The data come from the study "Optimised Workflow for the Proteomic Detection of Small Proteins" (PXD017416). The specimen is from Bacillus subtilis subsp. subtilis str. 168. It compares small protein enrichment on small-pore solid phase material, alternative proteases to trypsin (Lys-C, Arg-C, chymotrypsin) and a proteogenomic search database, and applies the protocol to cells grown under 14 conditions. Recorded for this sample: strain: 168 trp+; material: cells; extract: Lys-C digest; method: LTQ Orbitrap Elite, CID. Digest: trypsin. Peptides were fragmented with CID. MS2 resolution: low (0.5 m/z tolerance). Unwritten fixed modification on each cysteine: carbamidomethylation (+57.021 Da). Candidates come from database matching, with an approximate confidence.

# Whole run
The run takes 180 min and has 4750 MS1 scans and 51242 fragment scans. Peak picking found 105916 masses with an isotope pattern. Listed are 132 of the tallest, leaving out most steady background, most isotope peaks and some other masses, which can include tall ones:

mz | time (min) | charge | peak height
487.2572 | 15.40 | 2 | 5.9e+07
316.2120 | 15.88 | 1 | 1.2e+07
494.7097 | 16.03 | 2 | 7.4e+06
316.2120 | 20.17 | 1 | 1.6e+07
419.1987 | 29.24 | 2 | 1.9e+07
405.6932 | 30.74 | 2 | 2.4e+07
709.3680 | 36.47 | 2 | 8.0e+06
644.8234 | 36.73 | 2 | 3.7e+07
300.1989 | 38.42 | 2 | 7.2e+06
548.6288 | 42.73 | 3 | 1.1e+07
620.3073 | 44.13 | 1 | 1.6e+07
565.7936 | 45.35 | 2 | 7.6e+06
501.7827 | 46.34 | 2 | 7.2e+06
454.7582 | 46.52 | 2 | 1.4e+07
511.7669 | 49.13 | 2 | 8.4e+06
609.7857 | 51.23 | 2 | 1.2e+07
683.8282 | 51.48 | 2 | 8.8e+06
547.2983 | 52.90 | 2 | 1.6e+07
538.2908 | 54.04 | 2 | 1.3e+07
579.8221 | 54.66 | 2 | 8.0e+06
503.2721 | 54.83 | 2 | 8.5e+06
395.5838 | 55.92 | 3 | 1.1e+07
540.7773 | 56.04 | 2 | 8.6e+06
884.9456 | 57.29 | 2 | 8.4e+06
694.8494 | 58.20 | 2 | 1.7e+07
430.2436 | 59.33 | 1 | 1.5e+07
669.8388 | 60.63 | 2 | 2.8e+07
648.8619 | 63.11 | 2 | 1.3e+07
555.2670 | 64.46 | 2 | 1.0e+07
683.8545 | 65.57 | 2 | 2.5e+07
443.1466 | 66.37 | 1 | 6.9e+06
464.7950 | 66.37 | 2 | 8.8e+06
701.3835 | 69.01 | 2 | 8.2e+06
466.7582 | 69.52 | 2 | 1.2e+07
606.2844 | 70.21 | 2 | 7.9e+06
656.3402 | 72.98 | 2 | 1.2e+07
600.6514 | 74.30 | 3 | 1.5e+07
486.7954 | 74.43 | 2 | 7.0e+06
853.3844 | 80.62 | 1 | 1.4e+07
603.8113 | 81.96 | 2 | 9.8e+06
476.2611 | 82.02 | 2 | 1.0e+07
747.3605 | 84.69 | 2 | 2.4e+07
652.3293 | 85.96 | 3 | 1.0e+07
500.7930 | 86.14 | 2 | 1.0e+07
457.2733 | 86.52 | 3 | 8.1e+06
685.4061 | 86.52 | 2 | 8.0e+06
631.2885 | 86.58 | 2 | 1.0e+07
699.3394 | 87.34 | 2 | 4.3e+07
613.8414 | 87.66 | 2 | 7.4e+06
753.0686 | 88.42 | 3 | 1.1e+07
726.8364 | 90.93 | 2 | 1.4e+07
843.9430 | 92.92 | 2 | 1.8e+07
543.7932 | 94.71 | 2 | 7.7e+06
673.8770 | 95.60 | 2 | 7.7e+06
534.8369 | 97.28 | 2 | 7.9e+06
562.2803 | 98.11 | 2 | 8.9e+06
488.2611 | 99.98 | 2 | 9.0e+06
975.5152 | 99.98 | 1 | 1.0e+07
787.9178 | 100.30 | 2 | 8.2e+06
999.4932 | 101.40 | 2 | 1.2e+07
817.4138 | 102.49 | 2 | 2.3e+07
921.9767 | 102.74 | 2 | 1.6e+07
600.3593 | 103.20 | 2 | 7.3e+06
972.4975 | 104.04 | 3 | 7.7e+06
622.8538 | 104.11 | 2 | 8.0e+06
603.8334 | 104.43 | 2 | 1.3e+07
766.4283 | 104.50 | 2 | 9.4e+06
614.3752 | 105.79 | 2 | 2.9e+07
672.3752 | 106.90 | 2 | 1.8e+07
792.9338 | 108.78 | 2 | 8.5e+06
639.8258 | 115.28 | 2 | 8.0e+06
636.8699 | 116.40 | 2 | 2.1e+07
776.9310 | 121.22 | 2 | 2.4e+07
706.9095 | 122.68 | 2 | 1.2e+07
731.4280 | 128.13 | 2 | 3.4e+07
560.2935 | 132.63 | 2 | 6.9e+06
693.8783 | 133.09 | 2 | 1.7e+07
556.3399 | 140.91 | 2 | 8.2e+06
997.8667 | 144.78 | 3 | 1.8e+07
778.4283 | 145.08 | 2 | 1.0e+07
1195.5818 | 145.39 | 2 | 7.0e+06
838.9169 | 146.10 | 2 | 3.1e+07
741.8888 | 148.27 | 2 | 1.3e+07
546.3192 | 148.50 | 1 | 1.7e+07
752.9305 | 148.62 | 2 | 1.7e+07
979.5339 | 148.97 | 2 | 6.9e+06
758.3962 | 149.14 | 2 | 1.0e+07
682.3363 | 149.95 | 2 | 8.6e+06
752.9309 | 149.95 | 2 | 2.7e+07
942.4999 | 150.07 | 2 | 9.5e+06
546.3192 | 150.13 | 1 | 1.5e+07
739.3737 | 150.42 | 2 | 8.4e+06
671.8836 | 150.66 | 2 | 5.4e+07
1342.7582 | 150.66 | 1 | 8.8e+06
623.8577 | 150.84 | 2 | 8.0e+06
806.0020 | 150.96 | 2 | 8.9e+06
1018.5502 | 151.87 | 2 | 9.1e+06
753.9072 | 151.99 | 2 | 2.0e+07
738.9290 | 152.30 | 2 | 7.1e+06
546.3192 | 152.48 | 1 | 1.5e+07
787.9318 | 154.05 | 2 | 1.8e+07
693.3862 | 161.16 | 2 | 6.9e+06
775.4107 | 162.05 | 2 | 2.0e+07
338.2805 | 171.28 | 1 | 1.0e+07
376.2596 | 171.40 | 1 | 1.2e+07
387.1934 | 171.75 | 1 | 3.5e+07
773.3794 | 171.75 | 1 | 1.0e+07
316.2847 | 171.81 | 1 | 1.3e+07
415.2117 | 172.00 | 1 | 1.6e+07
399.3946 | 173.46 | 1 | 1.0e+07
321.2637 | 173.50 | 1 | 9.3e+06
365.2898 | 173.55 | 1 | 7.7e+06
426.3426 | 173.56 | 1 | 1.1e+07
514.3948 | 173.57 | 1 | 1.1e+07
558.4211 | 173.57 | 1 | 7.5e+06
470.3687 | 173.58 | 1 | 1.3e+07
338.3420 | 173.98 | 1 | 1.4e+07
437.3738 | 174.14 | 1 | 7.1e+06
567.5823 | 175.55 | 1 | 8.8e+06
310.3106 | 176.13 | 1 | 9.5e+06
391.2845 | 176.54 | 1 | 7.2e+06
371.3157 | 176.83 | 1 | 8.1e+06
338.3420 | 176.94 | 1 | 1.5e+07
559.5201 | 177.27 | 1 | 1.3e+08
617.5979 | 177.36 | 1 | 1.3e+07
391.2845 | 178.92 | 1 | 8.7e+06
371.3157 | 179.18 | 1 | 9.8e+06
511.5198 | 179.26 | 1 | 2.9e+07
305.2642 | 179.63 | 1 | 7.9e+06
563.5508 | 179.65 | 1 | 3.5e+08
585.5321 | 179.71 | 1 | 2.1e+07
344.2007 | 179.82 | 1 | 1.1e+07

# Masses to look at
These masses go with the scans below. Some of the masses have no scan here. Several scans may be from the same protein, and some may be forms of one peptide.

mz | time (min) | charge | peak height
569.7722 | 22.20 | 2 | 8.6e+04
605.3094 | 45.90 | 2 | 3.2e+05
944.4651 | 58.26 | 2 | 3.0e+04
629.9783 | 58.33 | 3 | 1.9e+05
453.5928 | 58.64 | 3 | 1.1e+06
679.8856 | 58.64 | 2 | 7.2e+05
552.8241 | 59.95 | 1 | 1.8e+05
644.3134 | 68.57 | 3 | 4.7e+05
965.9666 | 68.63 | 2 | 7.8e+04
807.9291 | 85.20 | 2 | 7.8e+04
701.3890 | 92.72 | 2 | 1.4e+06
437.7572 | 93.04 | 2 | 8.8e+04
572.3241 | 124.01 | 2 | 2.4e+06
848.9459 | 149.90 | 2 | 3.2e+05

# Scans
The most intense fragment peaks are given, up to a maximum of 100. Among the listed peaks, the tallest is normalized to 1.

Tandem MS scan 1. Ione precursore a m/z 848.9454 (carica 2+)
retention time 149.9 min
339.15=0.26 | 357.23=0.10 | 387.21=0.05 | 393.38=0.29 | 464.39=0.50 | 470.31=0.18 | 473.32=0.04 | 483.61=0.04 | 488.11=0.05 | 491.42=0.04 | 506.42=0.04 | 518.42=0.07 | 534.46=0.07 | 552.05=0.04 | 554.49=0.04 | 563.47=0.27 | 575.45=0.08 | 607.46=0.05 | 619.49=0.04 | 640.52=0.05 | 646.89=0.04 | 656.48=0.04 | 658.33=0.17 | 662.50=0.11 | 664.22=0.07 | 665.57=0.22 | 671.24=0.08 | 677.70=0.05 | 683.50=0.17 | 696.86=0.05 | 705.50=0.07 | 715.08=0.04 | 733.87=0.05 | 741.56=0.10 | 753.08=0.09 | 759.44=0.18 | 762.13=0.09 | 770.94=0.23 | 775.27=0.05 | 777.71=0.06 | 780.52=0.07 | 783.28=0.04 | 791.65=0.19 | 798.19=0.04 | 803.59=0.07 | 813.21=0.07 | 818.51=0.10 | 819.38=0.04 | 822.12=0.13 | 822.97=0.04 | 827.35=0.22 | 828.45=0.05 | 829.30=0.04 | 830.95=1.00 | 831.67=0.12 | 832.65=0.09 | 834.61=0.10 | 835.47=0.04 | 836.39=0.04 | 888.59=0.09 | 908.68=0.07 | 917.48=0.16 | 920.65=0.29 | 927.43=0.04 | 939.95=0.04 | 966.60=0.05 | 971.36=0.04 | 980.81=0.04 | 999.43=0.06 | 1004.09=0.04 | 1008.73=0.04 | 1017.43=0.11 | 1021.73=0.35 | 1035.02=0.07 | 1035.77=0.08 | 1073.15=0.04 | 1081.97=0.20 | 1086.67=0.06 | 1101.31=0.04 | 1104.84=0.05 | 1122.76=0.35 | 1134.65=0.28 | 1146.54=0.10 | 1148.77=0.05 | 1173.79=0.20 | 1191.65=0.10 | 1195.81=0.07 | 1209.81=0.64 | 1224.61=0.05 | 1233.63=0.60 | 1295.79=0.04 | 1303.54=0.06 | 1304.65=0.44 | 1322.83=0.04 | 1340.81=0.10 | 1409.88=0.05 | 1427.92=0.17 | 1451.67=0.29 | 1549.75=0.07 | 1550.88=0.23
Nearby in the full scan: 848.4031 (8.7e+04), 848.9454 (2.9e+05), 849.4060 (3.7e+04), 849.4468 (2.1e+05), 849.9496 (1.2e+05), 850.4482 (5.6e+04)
Top hit: (+43.01)-ILSMSTTEEVVAFVK (confidence 90%)
Explained peaks: y3+ at 393.38, y4+ at 464.39, y5+ at 563.47, y6+ at 662.50, y7+ at 791.65, y8+ at 920.65, y9+ at 1021.73, y10+ at 1122.76, y11+ at 1209.81, y12+ at 1340.81, y13+ at 1427.92, y14++ at 770.94, b3+ at 357.23, b5+ at 575.45, b9+ at 1035.77, b10+ at 1134.65, b11+ at 1233.63, b12+ at 1304.65, b13+ at 1451.67, b14+ at 1550.88, y10-H2O+ at 1104.84, y11-H2O+ at 1191.65, y12-H2O+ at 1322.83, y13-H2O+ at 1409.88, y14-H2O++ at 762.13, b3-H2O+ at 339.15, b4-H2O+ at 470.31, b6-H2O+ at 658.33, b7-H2O+ at 759.44, b8-H2O+ at 888.59, b9-H2O+ at 1017.43

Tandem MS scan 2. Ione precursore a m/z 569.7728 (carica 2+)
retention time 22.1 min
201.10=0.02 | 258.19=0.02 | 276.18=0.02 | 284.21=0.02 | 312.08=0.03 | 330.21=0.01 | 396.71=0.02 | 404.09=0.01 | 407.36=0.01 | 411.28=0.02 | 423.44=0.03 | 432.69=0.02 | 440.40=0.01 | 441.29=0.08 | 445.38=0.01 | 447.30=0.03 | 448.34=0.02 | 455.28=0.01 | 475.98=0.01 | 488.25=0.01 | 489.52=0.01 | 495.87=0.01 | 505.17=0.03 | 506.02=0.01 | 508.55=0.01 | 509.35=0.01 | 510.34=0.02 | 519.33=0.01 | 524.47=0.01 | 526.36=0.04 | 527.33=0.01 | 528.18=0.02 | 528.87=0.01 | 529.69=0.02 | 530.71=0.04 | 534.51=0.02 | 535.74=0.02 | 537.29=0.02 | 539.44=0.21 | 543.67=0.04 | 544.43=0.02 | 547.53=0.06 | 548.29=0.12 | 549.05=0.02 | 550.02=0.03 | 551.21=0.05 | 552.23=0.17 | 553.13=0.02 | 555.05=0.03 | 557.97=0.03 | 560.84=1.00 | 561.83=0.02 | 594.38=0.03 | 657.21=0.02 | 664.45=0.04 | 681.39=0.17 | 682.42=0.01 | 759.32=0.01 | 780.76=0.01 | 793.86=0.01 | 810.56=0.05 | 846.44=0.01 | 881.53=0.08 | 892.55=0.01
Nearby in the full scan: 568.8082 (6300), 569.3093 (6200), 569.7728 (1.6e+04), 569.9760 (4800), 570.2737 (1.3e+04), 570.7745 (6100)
Top hit: QEAESFK(+43.01)EK (confidence 85%)
Explained peaks: y3+ at 447.30, y4+ at 594.38, y5+ at 681.39, y6+ at 810.56, y7+ at 881.53, b3-NH3+ at 312.08, y7++ or b4-NH3+ at 441.29, precursor-H2O++ at 560.84, y5+ iso1 at 682.42

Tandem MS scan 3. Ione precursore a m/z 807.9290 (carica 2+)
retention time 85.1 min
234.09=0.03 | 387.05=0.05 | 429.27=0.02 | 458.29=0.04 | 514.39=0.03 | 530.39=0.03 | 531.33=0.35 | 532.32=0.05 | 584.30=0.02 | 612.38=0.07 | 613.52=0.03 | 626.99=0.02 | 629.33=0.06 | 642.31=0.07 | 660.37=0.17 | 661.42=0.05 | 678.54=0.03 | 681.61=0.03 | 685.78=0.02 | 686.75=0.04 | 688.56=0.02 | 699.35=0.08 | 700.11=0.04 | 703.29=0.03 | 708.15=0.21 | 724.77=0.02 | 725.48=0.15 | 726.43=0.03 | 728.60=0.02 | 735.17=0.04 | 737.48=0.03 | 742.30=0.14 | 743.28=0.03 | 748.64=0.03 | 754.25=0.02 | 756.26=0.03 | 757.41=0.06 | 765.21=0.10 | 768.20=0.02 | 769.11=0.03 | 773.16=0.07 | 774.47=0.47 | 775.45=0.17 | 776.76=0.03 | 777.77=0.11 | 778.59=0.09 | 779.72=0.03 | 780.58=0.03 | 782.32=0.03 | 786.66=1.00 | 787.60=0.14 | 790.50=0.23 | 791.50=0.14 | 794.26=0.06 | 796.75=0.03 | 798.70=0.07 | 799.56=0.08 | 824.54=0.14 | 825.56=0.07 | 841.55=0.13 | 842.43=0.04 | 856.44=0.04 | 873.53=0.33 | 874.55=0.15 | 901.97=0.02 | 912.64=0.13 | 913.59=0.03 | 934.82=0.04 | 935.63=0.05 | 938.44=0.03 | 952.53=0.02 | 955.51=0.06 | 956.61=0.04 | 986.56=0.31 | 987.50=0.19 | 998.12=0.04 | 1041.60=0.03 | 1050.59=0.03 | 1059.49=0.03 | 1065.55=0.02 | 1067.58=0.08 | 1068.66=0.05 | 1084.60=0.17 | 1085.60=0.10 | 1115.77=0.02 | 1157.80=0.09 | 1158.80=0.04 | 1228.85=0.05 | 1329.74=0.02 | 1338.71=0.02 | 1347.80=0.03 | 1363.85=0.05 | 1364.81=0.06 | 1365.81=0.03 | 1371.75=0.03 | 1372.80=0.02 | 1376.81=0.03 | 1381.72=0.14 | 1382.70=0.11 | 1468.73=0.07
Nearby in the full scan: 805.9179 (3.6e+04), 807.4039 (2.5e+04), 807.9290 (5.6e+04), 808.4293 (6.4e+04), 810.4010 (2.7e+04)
Top hit: AEWAK(+43.01)LVNEPTVSK (confidence 90%)
Explained peaks: y2+ at 234.09, y5+ at 531.33, y6+ at 660.37, y7+ at 774.47, y8+ at 873.53, y9+ at 986.56, y10+ at 1157.80, y12++ at 708.15, b4+ at 458.29, b5+ at 629.33, b6+ at 742.30, b7+ at 841.55, b8+ at 955.51, b9+ at 1084.60, b12+ at 1381.72, b13+ at 1468.73, y5-NH3+ at 514.39, y7-NH3+ at 757.41, y8-NH3+ at 856.44, b5-NH3+ at 612.38, b6-NH3+ at 725.48, b7-NH3+ at 824.54, b8-NH3+ at 938.44, b9-NH3+ at 1067.58, b12-NH3+ at 1364.81, y5+ iso1 at 532.32, b5-NH3+ iso1 at 613.52, y6+ iso1 at 661.42, b6-NH3+ iso1 at 726.43, b6+ iso1 at 743.28, y7+ iso1 at 775.45, b7-NH3+ iso1 at 825.56, b7+ iso1 at 842.43, y8+ iso1 at 874.55, b8+ iso1 at 956.61, y9+ iso1 at 987.50, b9-NH3+ iso1 at 1068.66, b9+ iso1 at 1085.60, y10+ iso1 at 1158.80, b12-NH3+ iso1 at 1365.81, b12+ iso1 at 1382.70

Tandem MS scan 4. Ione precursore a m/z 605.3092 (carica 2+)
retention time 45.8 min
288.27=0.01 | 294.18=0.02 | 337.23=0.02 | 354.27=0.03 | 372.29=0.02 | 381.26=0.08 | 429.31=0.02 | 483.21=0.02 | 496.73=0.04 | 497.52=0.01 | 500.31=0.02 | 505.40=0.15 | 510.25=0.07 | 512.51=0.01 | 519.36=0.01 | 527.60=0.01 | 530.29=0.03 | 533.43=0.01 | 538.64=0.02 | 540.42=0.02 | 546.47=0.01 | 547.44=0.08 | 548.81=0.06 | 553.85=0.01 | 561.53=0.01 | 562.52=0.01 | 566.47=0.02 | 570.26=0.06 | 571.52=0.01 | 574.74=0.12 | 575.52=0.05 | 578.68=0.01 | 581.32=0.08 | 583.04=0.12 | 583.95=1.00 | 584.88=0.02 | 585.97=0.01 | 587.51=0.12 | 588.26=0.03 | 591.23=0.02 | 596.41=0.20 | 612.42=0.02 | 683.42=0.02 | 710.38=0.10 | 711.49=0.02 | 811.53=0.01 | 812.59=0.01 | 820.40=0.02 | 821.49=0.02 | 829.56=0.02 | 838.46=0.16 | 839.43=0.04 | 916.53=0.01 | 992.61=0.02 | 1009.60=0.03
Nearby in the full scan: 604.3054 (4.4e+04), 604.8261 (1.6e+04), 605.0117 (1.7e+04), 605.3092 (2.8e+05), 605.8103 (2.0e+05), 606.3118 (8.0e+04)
Top hit: LSK(+43.01)QEAESFK (confidence 90%)
Explained peaks: y3+ at 381.26, y4+ at 510.25, y5+ at 581.32, y6+ at 710.38, y7+ at 838.46, y8+ at 1009.60, y8++ at 505.40, y9++ at 548.81, b7+ at 829.56, y7-NH3+ at 821.49, b3-H2O+ at 354.27, precursor-H2O++ at 596.41, y6+ iso1 at 711.49, y7+ iso1 at 839.43

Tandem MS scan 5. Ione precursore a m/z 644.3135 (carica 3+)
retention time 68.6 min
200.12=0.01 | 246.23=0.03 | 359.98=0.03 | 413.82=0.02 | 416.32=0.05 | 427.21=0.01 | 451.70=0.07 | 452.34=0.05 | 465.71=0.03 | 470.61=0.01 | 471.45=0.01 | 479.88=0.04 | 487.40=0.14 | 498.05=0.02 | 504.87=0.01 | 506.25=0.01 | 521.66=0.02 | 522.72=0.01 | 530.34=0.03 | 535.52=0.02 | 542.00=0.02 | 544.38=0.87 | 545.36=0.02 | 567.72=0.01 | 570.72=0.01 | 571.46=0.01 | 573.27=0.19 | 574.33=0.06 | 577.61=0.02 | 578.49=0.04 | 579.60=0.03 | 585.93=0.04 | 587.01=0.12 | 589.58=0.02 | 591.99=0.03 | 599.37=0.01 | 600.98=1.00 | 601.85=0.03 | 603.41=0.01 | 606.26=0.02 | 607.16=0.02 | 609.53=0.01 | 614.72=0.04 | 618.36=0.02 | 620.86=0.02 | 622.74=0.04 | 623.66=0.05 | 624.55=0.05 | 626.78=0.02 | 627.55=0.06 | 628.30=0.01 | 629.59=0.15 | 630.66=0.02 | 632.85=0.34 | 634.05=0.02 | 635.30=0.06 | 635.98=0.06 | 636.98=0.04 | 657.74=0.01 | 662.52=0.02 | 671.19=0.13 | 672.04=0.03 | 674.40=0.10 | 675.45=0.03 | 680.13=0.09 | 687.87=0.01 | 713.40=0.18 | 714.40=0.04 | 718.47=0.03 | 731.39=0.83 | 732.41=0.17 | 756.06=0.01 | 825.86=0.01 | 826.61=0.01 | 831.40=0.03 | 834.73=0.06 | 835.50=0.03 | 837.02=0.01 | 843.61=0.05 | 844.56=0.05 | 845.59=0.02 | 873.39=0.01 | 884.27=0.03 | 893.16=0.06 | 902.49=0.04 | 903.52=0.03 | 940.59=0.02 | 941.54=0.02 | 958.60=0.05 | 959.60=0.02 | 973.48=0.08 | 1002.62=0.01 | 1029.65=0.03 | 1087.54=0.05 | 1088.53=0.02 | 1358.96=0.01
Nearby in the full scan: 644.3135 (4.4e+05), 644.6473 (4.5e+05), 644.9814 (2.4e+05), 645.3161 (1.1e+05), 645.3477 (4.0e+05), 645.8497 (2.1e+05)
Top hit: (+43.01)-DGHHVELAANIGTPDDVK (confidence 65%)
Explained peaks: y2+ at 246.23, y5+ at 573.27, y6+ at 674.40, y7+ at 731.39, y8+ at 844.56, y9+ at 958.60, y9++ at 479.88, y10+ at 1029.65, b6+ at 718.47, b7+ at 831.40, b7++ at 416.32, b8+ at 902.49, b8++ at 451.70, b9+ at 973.48, b9++ at 487.40, b10+ at 1087.54, b10++ at 544.38, b11++ at 600.98, b12++ at 629.59, b13++ at 680.13, b16++ at 843.61, b17++ at 893.16, y7-H2O+ at 713.40, y5+ iso1 at 574.33, y6+ iso1 at 675.45, y7+ iso1 at 732.41, y8+ iso1 at 845.59, b8+ iso1 at 903.52, y9+ iso1 at 959.60, b10+ iso1 at 1088.53

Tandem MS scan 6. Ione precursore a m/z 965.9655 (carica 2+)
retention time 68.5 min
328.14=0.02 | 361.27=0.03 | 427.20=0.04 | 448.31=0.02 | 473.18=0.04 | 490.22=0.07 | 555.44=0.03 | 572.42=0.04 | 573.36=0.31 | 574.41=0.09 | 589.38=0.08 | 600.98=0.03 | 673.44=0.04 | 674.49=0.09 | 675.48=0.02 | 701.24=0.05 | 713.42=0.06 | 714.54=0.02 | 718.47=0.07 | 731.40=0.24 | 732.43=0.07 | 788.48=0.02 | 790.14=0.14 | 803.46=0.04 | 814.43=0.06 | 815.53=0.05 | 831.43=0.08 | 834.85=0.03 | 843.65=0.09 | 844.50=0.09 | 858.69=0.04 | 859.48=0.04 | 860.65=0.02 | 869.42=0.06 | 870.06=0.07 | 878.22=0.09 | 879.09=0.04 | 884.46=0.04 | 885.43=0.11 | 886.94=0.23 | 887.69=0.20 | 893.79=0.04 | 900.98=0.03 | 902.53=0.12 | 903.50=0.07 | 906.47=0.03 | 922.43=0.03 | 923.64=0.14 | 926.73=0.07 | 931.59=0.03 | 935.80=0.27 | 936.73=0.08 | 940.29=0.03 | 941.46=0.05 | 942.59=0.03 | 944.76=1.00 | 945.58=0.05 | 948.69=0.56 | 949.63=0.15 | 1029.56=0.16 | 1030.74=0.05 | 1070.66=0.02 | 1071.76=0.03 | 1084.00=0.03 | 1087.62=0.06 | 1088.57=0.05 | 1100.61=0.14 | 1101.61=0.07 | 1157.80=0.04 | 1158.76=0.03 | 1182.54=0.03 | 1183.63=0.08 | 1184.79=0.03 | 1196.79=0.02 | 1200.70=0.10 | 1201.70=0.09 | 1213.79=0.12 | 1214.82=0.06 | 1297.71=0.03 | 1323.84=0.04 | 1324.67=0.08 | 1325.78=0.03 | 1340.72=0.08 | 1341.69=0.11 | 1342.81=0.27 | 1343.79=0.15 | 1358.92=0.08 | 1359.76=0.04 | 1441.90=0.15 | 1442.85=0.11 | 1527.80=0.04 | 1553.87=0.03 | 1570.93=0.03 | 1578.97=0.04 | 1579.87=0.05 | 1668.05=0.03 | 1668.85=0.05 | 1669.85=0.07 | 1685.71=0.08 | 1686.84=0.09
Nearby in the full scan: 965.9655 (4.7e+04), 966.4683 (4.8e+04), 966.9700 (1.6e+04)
Top hit: (+43.01)-DGHHVELAANIGTPDDVK (confidence 70%)
Explained peaks: y3+ at 361.27, y5+ at 573.36, y6+ at 674.49, y7+ at 731.40, y8+ at 844.50, y10+ at 1029.56, y11+ at 1100.61, y12+ at 1213.79, y13+ at 1342.81, y14+ at 1441.90, y15+ at 1578.97, y15++ at 790.14, y16++ at 858.69, y17++ at 886.94, b4+ at 490.22, b5+ at 589.38, b6+ at 718.47, b7+ at 831.43, b8+ at 902.53, b10+ at 1087.62, b11+ at 1200.70, b15+ at 1570.93, b16+ at 1685.71, b16++ at 843.65, y5-H2O+ at 555.44, y7-H2O+ at 713.42, y12-NH3+ at 1196.79, y17-H2O++ at 878.22, b8-H2O+ at 884.46, b10-NH3+ at 1070.66, b11-NH3+ at 1183.63, b13-H2O+ at 1340.72, b13-NH3+ at 1341.69, b15-NH3+ at 1553.87, b16-NH3+ at 1668.85, a7+ at 803.46, y5+ iso1 at 574.41, y6+ iso1 at 675.48, y7-H2O+ iso1 at 714.54, y7+ iso1 at 732.43, b8+ iso1 at 903.50, y10+ iso1 at 1030.74, b10+ iso1 at 1088.57, y11+ iso1 at 1101.61, b11-NH3+ iso1 at 1184.79, b11+ iso1 at 1201.70, y12+ iso1 at 1214.82, y13+ iso1 at 1343.79, y14+ iso1 at 1442.85, y15+ iso1 at 1579.87, b16-NH3+ iso1 at 1669.85, b16+ iso1 at 1686.84

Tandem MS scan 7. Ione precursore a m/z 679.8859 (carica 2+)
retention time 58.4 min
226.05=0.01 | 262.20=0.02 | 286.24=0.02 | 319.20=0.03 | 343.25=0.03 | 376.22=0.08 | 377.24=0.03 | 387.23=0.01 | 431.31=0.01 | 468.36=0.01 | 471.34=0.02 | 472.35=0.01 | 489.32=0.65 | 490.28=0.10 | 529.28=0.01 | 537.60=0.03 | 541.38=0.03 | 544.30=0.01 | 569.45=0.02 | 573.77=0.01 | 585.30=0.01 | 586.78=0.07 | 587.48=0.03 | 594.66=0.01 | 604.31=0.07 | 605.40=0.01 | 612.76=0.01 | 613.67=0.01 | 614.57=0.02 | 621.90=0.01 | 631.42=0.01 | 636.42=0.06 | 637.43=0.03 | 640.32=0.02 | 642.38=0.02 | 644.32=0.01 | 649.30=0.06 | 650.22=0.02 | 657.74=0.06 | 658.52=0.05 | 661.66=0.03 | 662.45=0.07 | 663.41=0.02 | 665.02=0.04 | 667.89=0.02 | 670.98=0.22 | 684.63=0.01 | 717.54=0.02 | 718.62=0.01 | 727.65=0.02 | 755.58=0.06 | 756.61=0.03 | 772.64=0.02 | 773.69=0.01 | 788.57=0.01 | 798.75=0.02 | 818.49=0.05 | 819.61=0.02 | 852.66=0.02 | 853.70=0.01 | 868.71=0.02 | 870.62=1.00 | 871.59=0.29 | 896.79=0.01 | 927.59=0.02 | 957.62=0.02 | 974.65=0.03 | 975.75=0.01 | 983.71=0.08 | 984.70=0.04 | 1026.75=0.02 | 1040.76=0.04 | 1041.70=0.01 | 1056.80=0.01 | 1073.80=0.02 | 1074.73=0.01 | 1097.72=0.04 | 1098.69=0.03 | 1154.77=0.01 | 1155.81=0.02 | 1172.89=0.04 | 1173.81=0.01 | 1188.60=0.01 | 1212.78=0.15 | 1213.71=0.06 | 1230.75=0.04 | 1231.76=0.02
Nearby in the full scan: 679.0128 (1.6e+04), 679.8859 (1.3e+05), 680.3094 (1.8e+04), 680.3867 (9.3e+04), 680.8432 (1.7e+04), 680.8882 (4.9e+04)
Top hit: SVVVRTLDIGGDK (confidence 99%)
Explained peaks: y3+ at 319.20, y4+ at 376.22, y5+ at 489.32, y6+ at 604.31, y8+ at 818.49, y9+ at 974.65, y10+ at 1073.80, y10++ at 537.60, y11+ at 1172.89, y12++ at 636.42, b3+ at 286.24, b5+ at 541.38, b6+ at 642.38, b7+ at 755.58, b8+ at 870.62, b9+ at 983.71, b10+ at 1040.76, b11+ at 1097.72, b12+ at 1212.78, y5-H2O+ at 471.34, precursor-H2O++ at 670.98, y4+ iso1 at 377.24, y5+ iso1 at 490.28, y6+ iso1 at 605.40, b7+ iso1 at 756.61, y8+ iso1 at 819.61, b8+ iso1 at 871.59, y9+ iso1 at 975.75, b9+ iso1 at 984.70, b10+ iso1 at 1041.70, y10+ iso1 at 1074.73, b11+ iso1 at 1098.69, y11+ iso1 at 1173.81, b12+ iso1 at 1213.71

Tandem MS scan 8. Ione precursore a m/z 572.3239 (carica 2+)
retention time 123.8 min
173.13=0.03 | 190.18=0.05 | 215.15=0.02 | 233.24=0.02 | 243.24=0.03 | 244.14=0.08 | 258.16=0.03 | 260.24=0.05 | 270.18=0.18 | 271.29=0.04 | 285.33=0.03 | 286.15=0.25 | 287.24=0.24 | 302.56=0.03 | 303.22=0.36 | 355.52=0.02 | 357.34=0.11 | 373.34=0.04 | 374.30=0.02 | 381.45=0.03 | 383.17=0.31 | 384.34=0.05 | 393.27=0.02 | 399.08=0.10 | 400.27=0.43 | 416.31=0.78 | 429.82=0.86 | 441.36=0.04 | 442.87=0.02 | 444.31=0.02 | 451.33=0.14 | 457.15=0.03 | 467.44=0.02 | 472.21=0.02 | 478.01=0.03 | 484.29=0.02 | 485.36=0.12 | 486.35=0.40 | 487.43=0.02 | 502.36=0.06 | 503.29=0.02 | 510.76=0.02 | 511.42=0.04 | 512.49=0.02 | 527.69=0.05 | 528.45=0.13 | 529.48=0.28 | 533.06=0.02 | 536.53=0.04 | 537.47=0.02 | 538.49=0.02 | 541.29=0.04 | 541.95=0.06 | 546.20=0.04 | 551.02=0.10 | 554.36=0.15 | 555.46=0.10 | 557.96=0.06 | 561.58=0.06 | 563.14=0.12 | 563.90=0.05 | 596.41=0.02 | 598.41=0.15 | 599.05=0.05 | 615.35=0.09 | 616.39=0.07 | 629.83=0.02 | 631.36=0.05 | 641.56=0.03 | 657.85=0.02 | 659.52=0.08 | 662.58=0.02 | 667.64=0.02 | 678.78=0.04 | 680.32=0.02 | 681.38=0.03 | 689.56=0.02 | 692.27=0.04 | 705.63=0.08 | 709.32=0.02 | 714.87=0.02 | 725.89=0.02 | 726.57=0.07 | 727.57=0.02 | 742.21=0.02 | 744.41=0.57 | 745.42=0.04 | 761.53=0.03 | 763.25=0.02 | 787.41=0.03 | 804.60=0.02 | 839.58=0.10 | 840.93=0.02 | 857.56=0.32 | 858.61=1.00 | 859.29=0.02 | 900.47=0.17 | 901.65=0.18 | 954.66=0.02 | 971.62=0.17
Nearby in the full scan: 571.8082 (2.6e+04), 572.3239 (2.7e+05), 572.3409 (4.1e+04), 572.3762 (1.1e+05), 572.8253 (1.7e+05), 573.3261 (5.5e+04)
Top hit: (+43.01)-ELPYLQLPK (confidence 55%); ELPYLQLPK(+43.01) (confidence 35%)
The fragments leave the site open.
Explained peaks (best match): y2+ at 244.14, y3+ at 357.34, y4+ at 485.36, y5+ at 598.41, y6+ at 761.53, y7+ at 858.61, y7++ at 429.82, y8+ at 971.62, y8++ at 486.35, b1+ at 173.13, b2+ at 286.15, b3+ at 383.17, b4+ at 546.20, b6+ at 787.41, b7+ at 900.47, y6-NH3+ at 744.41, a2+ at 258.16, a5+ at 631.36, b3+ iso1 at 384.34, y6-NH3+ iso1 at 745.42

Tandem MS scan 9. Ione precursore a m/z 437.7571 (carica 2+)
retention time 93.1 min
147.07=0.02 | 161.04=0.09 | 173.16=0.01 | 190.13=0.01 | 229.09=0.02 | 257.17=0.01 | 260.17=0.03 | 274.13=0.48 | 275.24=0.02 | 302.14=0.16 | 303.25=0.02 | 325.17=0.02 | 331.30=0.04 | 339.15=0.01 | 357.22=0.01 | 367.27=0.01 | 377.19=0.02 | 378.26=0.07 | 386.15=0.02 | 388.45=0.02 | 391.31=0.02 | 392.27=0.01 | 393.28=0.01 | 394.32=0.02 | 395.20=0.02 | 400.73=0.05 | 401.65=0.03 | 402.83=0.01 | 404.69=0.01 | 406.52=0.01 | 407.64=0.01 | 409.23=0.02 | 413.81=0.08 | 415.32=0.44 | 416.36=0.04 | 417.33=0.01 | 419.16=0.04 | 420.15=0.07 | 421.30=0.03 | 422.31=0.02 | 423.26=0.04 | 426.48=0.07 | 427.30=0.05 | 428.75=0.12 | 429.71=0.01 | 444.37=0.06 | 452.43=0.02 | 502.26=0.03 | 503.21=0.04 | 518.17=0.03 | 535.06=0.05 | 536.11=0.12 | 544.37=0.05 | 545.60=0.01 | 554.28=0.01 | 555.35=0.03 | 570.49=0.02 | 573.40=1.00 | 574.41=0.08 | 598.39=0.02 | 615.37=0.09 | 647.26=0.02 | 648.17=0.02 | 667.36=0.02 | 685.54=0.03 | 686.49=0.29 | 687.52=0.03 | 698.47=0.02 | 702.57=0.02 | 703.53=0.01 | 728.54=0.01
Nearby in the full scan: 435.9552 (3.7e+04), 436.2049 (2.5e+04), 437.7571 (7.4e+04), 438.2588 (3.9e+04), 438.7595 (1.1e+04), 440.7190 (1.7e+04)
Top hit: (+42.01)-MKLEALK (confidence 80%); MK(+42.01)LEALK (confidence 10%)
The fragments leave the site open.
Explained peaks (best match): y2+ at 260.17, y3+ at 331.30, y5+ at 573.40, b2+ at 302.14, b3+ at 415.32, b4+ at 544.37, b5+ at 615.37, y5-H2O+ at 555.35, a2+ at 274.13, precursor-H2O++ at 428.75, b3+ iso1 at 416.36, y5+ iso1 at 574.41

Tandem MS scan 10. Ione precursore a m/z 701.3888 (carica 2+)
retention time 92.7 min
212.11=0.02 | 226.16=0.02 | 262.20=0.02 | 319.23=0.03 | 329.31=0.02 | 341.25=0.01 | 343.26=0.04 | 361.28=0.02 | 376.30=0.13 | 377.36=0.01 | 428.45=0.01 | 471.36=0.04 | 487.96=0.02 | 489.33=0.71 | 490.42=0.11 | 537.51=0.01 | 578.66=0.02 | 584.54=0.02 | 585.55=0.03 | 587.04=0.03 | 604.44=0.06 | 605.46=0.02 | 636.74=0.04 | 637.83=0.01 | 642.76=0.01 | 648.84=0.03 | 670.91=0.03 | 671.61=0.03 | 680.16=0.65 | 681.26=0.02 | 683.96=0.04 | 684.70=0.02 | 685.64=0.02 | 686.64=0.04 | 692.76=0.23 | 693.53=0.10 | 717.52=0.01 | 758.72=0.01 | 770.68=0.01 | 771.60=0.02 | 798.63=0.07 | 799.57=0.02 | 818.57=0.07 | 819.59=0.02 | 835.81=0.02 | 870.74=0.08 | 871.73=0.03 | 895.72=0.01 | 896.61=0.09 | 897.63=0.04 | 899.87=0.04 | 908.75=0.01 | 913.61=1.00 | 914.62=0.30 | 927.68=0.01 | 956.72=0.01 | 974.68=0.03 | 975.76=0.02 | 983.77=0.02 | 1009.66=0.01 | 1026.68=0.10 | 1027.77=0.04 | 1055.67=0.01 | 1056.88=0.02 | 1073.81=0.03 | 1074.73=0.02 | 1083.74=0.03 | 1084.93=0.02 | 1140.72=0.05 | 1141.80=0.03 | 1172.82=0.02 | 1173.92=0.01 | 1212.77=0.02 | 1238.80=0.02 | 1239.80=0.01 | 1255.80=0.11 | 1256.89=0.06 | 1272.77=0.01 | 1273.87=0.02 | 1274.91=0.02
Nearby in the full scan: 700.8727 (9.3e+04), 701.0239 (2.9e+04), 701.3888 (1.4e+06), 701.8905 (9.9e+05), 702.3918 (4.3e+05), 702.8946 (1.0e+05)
Compared with scan 7, the neutral mass is about 43.01 Da heavier. Recurring here: scan 7's y3+, y4+, y5+, y6+, y8+, y9+ and y10+. Shifted by that mass: scan 7's b3+ to 329.31, b5+ to 584.54, b7+ to 798.63, b8+ to 913.61, b9+ to 1026.68.
Top hit: (+43.01)-SVVVRTLDIGGDK (confidence 90%)
Explained peaks: y3+ at 319.23, y4+ at 376.30, y5+ at 489.33, y6+ at 604.44, y8+ at 818.57, y9+ at 974.68, y9++ at 487.96, y10+ at 1073.81, y11++ at 587.04, b3+ at 329.31, b5+ at 584.54, b7+ at 798.63, b8+ at 913.61, b9+ at 1026.68, b10+ at 1083.74, b11+ at 1140.72, b12+ at 1255.80, y5-H2O+ at 471.36, b8-NH3+ at 896.61, precursor-H2O++ at 692.76, y4+ iso1 at 377.36, y5+ iso1 at 490.42, y6+ iso1 at 605.46, b7+ iso1 at 799.57, y8+ iso1 at 819.59, b8-NH3+ iso1 at 897.63, b8+ iso1 at 914.62, y9+ iso1 at 975.76, b9+ iso1 at 1027.77, y10+ iso1 at 1074.73, b10+ iso1 at 1084.93, b11+ iso1 at 1141.80, b12+ iso1 at 1256.89

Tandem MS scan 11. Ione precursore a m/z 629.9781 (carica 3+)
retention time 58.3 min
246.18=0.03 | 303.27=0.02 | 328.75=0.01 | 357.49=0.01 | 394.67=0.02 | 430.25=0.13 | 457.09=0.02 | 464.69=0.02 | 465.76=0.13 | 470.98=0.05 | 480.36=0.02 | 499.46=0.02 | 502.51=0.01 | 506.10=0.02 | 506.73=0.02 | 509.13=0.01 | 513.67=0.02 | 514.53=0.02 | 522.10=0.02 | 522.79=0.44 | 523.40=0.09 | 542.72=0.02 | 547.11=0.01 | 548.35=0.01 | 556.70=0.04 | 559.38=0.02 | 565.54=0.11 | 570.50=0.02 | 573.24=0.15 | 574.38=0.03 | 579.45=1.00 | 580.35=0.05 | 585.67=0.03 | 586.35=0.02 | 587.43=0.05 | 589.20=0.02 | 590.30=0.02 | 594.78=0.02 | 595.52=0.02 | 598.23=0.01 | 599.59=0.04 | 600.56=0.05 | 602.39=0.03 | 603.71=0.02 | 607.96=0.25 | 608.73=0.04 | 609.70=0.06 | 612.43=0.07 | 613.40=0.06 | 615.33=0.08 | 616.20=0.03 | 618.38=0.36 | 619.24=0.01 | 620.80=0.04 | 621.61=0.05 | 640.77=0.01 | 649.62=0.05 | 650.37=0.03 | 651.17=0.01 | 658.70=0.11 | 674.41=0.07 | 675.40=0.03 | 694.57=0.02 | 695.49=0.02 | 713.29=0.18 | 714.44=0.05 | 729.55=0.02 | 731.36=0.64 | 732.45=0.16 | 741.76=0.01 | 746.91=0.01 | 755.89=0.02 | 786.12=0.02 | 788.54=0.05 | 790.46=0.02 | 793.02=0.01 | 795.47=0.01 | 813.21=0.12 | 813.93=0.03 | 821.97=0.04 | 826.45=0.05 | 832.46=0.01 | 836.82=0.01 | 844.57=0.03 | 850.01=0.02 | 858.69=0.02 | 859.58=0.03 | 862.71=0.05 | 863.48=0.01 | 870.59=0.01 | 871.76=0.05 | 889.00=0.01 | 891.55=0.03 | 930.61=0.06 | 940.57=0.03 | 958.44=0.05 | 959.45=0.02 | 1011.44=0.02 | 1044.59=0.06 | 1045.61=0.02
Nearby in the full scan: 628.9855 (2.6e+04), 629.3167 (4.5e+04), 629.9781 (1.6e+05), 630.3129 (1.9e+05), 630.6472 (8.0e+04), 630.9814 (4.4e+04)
Top hit: DGHHVELAANIGTPDDVK (confidence 99%)
Explained peaks: y2+ at 246.18, y5+ at 573.24, y6+ at 674.41, y7+ at 731.36, y8+ at 844.57, y9+ at 958.44, b7+ at 788.54, b8+ at 859.58, b8++ at 430.25, b9+ at 930.61, b9++ at 465.76, b10+ at 1044.59, b10++ at 522.79, b11++ at 579.45, b13++ at 658.70, b16++ at 821.97, y8-H2O+ at 826.45, b16-H2O++ at 813.21, y7-H2O+ or y14-NH3++ at 713.29, y5+ iso1 at 574.38, y7+ iso1 at 732.45, y9+ iso1 at 959.45, b10+ iso1 at 1045.61

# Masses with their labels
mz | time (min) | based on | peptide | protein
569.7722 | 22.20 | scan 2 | QEAESFK(+43.01)EK | ptsI
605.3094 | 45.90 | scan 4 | LSK(+43.01)QEAESFK | ptsI
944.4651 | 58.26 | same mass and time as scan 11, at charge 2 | DGHHVELAANIGTPDDVK | ptsI
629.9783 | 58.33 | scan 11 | DGHHVELAANIGTPDDVK | ptsI
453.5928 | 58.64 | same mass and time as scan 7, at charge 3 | SVVVRTLDIGGDK | ptsI
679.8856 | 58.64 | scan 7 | SVVVRTLDIGGDK | ptsI
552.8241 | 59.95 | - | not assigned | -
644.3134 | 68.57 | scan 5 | (+43.01)-DGHHVELAANIGTPDDVK (uncertain) | ptsI, if the peptide is right
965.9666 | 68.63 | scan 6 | (+43.01)-DGHHVELAANIGTPDDVK (uncertain) | ptsI, if the peptide is right
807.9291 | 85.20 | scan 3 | AEWAK(+43.01)LVNEPTVSK | ptsI
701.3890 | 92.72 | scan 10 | (+43.01)-SVVVRTLDIGGDK | ptsI
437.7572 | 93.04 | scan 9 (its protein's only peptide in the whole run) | (+42.01)-MKLEALK (site uncertain) | FtsK/SpoIIIE domain-containing protein (A0AC61YX72) (rests on one peptide)
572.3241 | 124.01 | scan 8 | (+43.01)-ELPYLQLPK (site uncertain) | ptsI
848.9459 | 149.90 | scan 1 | (+43.01)-ILSMSTTEEVVAFVK | ptsI

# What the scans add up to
- Scans 1, 2, 3, 4, 7, 8, 10 and 11: 7 peptides of Phosphoenolpyruvate-protein phosphotransferase (ptsI, P08838). These scans cover residues 251-282, 328-349 and 540-566 of its 570 residues. Scans 5 and 6 may belong here too.